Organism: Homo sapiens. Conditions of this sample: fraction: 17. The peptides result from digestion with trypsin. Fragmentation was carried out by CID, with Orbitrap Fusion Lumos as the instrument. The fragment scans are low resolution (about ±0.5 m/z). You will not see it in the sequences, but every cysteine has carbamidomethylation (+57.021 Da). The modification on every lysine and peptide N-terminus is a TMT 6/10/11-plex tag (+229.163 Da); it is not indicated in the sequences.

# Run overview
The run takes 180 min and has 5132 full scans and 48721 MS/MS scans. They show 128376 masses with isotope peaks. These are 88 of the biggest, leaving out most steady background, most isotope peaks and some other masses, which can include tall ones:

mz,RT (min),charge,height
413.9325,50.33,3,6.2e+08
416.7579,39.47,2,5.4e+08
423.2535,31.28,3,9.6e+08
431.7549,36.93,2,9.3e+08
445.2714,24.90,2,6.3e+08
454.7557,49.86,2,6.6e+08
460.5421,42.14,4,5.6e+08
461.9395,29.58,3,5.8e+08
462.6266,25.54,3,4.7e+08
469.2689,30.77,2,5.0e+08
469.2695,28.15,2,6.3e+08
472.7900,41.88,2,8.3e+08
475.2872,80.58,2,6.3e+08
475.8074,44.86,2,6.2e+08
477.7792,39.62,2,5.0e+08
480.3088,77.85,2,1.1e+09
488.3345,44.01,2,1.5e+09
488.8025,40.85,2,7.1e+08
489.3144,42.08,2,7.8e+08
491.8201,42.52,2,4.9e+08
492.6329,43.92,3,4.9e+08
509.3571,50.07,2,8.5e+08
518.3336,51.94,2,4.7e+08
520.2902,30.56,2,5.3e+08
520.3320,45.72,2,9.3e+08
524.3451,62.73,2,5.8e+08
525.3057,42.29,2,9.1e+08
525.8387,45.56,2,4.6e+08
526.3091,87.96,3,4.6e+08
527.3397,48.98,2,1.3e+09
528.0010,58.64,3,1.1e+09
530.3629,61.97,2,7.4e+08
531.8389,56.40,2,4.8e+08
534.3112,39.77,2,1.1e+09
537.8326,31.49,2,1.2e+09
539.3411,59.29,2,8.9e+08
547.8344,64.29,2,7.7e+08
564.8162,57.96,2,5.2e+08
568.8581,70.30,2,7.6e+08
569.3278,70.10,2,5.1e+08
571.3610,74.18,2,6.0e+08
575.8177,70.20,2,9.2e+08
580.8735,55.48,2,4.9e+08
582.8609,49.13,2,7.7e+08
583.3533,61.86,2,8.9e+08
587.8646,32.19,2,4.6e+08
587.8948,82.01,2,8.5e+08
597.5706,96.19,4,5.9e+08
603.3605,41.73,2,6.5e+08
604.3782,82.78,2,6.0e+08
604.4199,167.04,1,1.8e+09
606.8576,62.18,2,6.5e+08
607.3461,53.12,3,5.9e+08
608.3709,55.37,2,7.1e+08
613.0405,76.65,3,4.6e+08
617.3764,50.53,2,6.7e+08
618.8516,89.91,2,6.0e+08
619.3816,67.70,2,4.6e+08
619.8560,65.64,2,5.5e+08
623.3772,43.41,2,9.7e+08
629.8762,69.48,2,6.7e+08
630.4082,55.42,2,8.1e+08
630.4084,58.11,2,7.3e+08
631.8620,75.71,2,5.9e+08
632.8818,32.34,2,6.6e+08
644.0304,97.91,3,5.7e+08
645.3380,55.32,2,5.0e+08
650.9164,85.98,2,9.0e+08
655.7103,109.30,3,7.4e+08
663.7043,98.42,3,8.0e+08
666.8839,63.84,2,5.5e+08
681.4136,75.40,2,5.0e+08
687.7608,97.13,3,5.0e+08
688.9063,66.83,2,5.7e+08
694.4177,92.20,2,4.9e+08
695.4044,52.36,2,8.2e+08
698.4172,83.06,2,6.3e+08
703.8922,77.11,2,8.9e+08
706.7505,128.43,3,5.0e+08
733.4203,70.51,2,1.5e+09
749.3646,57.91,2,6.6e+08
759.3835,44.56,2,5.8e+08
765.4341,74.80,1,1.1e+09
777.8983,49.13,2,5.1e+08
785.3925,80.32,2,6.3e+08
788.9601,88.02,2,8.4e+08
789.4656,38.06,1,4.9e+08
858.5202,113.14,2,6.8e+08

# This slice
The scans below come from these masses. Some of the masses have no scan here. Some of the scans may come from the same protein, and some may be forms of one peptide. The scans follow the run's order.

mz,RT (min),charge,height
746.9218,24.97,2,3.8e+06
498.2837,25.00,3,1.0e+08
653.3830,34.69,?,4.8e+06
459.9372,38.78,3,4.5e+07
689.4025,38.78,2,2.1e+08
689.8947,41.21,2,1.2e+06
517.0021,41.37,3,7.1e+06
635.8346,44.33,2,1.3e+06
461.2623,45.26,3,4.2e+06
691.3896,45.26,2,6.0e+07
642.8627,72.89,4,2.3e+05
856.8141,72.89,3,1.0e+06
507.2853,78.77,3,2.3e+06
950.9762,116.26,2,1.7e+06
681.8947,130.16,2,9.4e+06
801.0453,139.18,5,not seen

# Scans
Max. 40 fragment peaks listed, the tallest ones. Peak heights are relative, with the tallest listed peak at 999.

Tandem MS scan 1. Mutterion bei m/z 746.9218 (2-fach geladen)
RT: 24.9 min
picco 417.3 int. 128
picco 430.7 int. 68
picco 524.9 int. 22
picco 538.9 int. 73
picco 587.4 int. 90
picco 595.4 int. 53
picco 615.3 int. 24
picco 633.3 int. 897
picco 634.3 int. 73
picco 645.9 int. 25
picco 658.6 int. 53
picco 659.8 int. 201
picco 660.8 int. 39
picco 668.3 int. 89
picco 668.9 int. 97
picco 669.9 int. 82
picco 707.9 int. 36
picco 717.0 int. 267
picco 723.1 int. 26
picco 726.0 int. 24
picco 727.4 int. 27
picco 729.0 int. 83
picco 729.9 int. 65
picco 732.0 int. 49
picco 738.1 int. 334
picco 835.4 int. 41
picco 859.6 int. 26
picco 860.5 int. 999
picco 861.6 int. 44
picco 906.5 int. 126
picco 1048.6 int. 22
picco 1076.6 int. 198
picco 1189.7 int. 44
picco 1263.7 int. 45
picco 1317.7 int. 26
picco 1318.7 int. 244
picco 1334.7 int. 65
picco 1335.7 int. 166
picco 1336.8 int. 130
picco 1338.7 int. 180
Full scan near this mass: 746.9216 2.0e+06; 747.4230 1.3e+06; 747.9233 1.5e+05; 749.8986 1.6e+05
Peak assignments: 417.3 y3, 633.3 y5, 835.4 y7, 906.5 y8, 587.4 b1, 658.6 b2, 860.5 b4, 430.7 b4(2+), 1076.6 b6, 538.9 b6(2+), 1189.7 b7, 595.4 b7(2+), 1318.7 b8, 659.8 b8(2+), 615.3 y5-18, 727.4 b3-18, 1048.6 a6, 738.1 prec-18(2+), 634.3 y5 isotope, 861.6 b4 isotope
Best candidate: KASDSELER
Probability correct: 0.99

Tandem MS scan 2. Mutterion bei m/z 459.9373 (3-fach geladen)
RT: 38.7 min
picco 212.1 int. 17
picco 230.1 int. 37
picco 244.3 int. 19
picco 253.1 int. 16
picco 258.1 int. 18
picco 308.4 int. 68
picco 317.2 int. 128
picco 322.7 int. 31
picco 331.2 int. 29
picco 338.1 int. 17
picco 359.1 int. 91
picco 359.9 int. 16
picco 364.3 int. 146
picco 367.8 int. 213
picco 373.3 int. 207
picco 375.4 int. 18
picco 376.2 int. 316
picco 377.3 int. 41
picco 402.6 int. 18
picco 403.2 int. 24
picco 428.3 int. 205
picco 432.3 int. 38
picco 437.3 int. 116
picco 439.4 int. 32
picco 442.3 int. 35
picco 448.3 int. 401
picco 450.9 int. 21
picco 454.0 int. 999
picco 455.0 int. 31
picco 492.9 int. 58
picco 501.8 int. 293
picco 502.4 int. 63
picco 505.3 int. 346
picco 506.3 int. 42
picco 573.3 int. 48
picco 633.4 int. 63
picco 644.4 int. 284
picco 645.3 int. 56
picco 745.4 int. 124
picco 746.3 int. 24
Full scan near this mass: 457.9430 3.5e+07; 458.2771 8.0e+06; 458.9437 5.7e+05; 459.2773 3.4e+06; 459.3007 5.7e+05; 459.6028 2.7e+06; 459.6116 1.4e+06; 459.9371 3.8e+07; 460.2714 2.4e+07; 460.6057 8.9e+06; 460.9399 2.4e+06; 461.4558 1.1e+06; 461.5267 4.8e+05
Peak assignments: 376.2 y1, 505.3 y2, 633.4 y3, 317.2 y3(2+), 367.8 y4(2+), 403.2 y5(2+), 331.2 b1, 573.3 b3, 644.4 b4, 322.7 b4(2+), 745.4 b5, 373.3 b5(2+), 437.3 b6(2+), 501.8 b7(2+), 442.3 b2-18, 364.3 b5-18(2+), 428.3 b6-18(2+), 492.9 b7-18(2+), 432.3 a2, 454.0 prec-18(3+), 377.3 y1 isotope, 506.3 y2 isotope, 645.3 b4 isotope, 746.3 b5 isotope
Best candidate: TELATQEK
Probability correct: 0.99

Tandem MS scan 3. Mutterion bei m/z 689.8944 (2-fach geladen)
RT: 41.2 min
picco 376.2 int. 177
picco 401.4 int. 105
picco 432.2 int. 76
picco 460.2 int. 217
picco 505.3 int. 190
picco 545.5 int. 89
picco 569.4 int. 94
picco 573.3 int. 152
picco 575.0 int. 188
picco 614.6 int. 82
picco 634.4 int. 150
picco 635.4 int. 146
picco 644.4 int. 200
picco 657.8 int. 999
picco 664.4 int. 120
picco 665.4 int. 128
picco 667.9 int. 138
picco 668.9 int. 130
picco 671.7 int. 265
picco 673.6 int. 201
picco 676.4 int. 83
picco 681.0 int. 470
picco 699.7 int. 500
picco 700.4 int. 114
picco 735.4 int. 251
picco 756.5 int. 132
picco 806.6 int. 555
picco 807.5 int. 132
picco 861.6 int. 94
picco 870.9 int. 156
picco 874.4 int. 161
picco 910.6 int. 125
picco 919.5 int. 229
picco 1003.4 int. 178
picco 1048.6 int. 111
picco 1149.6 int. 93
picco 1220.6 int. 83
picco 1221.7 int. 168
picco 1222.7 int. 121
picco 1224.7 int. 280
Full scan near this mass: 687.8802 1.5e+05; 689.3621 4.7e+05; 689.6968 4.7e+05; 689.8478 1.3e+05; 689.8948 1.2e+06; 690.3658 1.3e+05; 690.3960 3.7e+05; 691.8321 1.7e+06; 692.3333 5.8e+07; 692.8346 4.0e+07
Compared with scan 2, this peptide measures about 0.98 Da heavier. Recurring here: that scan's b3, b4, y1 and y2.
Peak assignments: 376.2 y1, 505.3 y2, 634.4 y3, 735.4 y4, 806.6 y5, 919.5 y6, 1048.6 y7, 460.2 b2, 573.3 b3, 644.4 b4, 874.4 b6, 1003.4 b7, 432.2 a2, 545.5 a3, 681.0 prec-18(2+), 807.5 y5 isotope
Best candidate: TELATQ[+0.9840]EK
Probability correct: 0.99

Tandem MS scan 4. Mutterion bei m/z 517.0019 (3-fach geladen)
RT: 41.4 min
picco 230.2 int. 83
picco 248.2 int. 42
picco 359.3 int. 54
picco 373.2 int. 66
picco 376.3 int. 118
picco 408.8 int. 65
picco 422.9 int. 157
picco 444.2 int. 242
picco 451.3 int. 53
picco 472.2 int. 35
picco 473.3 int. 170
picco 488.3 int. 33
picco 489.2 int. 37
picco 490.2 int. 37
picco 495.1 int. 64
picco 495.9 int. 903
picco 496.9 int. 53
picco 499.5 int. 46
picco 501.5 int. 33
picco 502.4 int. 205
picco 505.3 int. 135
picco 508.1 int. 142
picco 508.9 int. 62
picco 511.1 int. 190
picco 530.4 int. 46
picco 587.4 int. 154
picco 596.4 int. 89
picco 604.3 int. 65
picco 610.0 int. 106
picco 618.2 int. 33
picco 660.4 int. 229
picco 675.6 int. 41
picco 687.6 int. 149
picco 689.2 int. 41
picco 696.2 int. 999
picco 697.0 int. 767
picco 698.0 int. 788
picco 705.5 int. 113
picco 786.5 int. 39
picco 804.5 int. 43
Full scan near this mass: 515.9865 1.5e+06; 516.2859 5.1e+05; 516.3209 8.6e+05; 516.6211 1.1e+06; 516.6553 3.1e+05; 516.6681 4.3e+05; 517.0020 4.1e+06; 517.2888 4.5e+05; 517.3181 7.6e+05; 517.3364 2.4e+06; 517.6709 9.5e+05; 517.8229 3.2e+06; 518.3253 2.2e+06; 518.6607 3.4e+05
Peak assignments: 376.3 y1, 505.3 y2, 604.3 y3, 705.5 y4, 804.5 y5, 610.0 y7(2+), 422.9 b4(2+), 473.3 b5(2+), 359.3 y1-17, 488.3 y2-17, 786.5 y5-18, 587.4 b7(2+) or y3-17, 511.1 prec-18(3+)
Best candidate: TGKVTVEK
Probability correct: 0.98

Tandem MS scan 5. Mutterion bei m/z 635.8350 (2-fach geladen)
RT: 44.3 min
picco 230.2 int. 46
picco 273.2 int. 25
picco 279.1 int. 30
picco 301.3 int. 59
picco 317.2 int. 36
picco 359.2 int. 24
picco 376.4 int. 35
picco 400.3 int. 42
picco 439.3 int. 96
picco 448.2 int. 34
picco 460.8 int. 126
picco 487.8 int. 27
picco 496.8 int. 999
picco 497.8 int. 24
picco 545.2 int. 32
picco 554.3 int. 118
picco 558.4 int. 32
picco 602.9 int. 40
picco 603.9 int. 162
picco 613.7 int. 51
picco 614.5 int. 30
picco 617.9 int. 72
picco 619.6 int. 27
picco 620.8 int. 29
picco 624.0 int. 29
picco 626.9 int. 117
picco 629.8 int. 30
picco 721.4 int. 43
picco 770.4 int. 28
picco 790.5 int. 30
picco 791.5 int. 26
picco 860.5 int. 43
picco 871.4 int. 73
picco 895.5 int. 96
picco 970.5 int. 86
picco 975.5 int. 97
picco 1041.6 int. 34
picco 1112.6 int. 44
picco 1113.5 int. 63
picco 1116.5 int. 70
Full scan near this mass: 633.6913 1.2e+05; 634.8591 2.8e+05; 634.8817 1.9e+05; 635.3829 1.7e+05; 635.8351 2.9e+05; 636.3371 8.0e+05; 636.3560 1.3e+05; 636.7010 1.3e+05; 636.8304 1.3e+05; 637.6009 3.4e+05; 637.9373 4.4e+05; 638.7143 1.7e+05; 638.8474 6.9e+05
Peak assignments: 279.1 y2, 770.4 y6, 871.4 y7, 970.5 y8, 301.3 b1, 400.3 b2, 558.4 b4, 721.4 b5, 439.3 b6(2+), 496.8 b7(2+), 860.5 b6-17, 975.5 b7-17, 273.2 a1, 626.9 prec-18(2+)
Best candidate: AVTGYRDPY
Probability correct: 0.99

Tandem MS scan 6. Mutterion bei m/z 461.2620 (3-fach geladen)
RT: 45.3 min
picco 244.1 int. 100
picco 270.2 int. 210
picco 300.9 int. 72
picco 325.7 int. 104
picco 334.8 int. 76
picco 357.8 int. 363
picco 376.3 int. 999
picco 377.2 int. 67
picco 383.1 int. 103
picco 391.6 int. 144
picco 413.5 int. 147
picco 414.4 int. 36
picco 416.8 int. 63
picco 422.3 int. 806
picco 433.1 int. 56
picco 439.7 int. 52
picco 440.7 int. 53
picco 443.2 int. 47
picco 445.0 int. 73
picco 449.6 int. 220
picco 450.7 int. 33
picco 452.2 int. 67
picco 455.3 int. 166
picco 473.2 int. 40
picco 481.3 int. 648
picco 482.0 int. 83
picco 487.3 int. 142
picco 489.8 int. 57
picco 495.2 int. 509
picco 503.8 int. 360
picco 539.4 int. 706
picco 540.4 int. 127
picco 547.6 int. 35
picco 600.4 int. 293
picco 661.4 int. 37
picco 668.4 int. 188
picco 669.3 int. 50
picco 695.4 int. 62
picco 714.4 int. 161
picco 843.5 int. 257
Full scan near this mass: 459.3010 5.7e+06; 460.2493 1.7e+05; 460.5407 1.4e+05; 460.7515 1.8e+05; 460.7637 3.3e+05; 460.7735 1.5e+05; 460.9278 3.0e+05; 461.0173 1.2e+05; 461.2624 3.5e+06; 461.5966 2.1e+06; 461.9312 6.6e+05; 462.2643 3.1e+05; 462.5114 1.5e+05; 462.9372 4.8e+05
Peak assignments: 376.3 y1, 539.4 y2, 270.2 y2(2+), 668.4 y3, 334.8 y3(2+), 391.6 y4(2+), 487.3 b2, 600.4 b3, 714.4 b4, 357.8 b4(2+), 843.5 b5, 422.3 b5(2+), 503.8 b6(2+), 455.3 prec-18(3+), 377.2 y1 isotope, 540.4 y2 isotope, 669.3 y3 isotope
Best candidate: EQLNEYK
Probability correct: 0.99

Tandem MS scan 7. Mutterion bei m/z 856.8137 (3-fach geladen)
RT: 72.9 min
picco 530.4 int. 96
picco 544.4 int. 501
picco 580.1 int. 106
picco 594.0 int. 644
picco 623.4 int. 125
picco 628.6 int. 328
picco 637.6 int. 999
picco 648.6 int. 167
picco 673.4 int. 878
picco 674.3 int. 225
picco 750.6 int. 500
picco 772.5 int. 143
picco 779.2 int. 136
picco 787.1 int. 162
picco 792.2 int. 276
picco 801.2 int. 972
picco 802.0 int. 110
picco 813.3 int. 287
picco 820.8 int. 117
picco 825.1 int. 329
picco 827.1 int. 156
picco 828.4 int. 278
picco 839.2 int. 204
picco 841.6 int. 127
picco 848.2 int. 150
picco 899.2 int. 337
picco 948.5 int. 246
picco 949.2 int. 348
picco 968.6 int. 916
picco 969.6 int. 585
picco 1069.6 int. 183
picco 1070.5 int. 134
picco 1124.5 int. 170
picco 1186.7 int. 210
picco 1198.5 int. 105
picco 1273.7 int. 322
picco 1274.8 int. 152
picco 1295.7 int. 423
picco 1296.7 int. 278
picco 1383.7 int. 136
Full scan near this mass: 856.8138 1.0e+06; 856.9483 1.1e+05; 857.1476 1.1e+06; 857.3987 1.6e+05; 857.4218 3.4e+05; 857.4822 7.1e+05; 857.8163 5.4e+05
Peak assignments: 673.4 y6, 772.5 y7, 968.6 y9, 1069.6 y10, 1198.5 y11, 1295.7 y12, 648.6 y12(2+), 544.4 b5(2+), 1186.7 b6, 594.0 b6(2+), 1273.7 b7, 637.6 b7(2+), 750.6 b9(2+), 801.2 b10(2+), 899.2 b12(2+), 948.5 b13(2+), 1124.5 b17-18(2+), 674.3 y6 isotope, 969.6 y9 isotope, 1070.5 y10 isotope, 1274.8 b7 isotope, 1296.7 y12 isotope
Best candidate: KELEEVSPETPVVPATTQR
Probability correct: 0.90

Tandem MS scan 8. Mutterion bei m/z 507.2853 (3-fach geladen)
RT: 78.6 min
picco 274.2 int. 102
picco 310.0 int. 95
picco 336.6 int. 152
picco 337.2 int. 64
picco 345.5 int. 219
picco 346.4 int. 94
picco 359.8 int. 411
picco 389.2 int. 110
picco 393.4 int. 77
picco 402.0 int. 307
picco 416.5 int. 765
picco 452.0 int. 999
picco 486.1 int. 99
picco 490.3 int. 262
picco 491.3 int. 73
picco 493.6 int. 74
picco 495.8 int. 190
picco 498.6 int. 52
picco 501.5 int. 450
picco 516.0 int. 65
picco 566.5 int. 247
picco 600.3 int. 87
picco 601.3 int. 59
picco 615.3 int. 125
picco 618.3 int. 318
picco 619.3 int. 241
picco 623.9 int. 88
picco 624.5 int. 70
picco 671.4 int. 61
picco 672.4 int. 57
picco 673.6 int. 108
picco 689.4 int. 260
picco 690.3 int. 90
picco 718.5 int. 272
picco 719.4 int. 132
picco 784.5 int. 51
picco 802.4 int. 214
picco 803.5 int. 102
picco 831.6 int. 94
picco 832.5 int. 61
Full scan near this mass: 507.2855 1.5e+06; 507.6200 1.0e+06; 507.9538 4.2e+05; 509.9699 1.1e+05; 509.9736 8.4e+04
Peak assignments: 274.2 y2, 389.2 y3, 490.3 y4, 618.3 y5, 310.0 y5(2+), 689.4 y6, 345.5 y6(2+), 802.4 y7, 402.0 y7(2+), 718.5 b4, 359.8 b4(2+), 831.6 b5, 416.5 b5(2+), 452.0 b6(2+), 516.0 b7(2+), 566.5 b8(2+), 623.9 b9(2+), 673.6 b10(2+), 600.3 y5-18, 671.4 y6-18, 784.5 y7-18, 501.5 prec-18(3+), 491.3 y4 isotope, 690.3 y6 isotope, 719.4 b4 isotope, 803.5 y7 isotope, 832.5 b5 isotope
Best candidate: W[+3.9949]QAVLAQTDVR
Probability correct: 0.80
Other possibilities: other - 0.20

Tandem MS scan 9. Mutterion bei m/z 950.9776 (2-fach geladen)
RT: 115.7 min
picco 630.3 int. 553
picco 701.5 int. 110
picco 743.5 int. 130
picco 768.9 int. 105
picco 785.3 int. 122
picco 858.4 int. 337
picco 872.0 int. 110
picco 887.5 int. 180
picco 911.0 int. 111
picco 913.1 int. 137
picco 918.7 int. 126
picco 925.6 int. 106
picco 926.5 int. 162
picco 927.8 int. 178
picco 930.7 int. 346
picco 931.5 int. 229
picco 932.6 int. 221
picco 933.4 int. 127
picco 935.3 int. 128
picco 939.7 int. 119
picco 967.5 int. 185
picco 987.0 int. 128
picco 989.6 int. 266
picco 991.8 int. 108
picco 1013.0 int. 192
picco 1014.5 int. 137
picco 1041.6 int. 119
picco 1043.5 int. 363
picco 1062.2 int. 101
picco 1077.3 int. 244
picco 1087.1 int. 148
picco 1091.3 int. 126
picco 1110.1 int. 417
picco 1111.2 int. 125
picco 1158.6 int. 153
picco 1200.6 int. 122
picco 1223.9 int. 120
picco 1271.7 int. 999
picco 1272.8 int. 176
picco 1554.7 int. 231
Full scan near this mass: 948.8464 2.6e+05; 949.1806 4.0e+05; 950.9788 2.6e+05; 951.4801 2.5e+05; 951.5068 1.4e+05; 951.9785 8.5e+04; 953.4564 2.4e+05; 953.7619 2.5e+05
Peak assignments: 630.3 y6, 743.5 y7, 858.4 y8, 1014.5 y10, 1200.6 y11, 701.5 b5, 887.5 b6, 1043.5 b8, 1158.6 b9, 1271.7 b10, 926.5 b7-18, 1554.7 b13 or y15-18, 1272.8 b10 isotope
Best candidate: VDGAEWGVDLPSVEAQ
Probability correct: 0.90

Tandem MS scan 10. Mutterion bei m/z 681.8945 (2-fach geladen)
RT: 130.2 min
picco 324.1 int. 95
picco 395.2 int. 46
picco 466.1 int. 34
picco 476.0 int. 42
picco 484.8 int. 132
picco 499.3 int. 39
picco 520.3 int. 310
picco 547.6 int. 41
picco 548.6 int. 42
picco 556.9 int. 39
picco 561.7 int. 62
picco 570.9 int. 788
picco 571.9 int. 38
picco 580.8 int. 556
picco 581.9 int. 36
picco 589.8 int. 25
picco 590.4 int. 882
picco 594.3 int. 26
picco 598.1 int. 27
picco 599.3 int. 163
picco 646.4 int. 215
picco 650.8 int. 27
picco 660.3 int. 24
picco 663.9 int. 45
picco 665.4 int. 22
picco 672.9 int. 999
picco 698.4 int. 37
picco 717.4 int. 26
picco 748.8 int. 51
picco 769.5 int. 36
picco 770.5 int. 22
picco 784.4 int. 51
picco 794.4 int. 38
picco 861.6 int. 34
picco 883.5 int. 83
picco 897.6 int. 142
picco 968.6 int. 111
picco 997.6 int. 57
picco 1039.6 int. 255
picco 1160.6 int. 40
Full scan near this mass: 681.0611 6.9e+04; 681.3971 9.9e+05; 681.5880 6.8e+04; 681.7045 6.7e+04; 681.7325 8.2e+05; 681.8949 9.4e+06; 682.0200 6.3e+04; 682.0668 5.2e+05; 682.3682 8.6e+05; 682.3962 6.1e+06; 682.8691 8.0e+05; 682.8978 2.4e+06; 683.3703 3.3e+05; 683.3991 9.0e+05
Peak assignments: 324.1 y3, 395.2 y4, 466.1 y5, 594.3 y6, 665.4 y7, 794.4 y8, 698.4 b4, 769.5 b5, 897.6 b6, 968.6 b7, 1039.6 b8, 672.9 prec-18(2+), 770.5 b5 isotope
Best candidate: LLLEAQAATGF
Probability correct: 0.98

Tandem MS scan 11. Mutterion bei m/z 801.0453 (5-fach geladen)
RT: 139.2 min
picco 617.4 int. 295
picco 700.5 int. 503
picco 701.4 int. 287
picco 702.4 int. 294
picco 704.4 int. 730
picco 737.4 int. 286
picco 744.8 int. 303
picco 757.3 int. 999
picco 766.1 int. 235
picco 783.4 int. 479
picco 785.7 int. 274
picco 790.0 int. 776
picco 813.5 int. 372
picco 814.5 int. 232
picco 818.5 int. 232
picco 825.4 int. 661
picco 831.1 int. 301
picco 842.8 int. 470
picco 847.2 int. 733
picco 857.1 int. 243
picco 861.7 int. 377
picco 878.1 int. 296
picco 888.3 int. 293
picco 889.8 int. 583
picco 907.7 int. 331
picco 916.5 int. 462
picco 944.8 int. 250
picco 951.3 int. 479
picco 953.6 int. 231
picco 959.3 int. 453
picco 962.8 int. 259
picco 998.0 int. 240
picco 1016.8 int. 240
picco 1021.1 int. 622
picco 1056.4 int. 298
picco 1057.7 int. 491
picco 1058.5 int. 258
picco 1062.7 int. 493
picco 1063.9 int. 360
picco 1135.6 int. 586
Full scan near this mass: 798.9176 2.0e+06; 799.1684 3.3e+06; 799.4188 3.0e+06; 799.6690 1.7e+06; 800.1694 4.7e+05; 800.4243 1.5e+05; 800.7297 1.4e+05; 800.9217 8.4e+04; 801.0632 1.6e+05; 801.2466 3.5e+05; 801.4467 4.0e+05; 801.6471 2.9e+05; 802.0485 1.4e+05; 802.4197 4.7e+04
Peak assignments: 617.4 y4, 704.4 y5, 831.1 y11(2+), 944.8 y13(2+), 878.1 y17(3+), 916.5 y18(3+), 1021.1 y21(3+), 700.5 b4, 813.5 b5, 1057.7 b14(2+), 1016.8 b20(3+), 1056.4 b7 or b21-18(3+), 701.4 b4 isotope, 814.5 b5 isotope
Best candidate: LEDLLQDAQDEKEQLNEYKGHLSGLAK
Probability correct: 0.99

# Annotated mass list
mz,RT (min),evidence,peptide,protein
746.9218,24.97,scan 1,KASDSELER,PLEC
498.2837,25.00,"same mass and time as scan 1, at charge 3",KASDSELER,PLEC
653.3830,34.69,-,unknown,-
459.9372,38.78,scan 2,TELATQEK,PLEC
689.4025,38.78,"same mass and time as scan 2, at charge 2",TELATQEK,PLEC
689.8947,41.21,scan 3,TELATQ[+0.9840]EK,PLEC
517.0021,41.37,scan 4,TGKVTVEK,PLEC
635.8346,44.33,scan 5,AVTGYRDPY,PLEC
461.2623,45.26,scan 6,EQLNEYK,PLEC
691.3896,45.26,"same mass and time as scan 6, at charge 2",EQLNEYK,PLEC
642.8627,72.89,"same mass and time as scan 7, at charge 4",KELEEVSPETPVVPATTQR,PLEC
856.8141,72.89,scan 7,KELEEVSPETPVVPATTQR,PLEC
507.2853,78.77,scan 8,W[+3.9949]QAVLAQTDVR (uncertain),"PLEC, if the peptide is right"
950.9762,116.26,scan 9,VDGAEWGVDLPSVEAQ,PLEC
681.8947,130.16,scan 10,LLLEAQAATGF,PLEC (or a close relative)
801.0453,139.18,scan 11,LEDLLQDAQDEKEQLNEYKGHLSGLAK,PLEC

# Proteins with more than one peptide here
- Scans 1, 2, 3, 4, 5, 6, 7, 9, 10 and 11: 9 peptides of Plectin (PLEC, Q15149). These scans cover residues 143-161, 676-691, 897-923, 2037-2045, 2557-2564, 3238-3246, 3413-3420 and 3524-3534 of its 4684 residues. 1 of the peptides could also come from a close relative. Scan 8 may belong here too.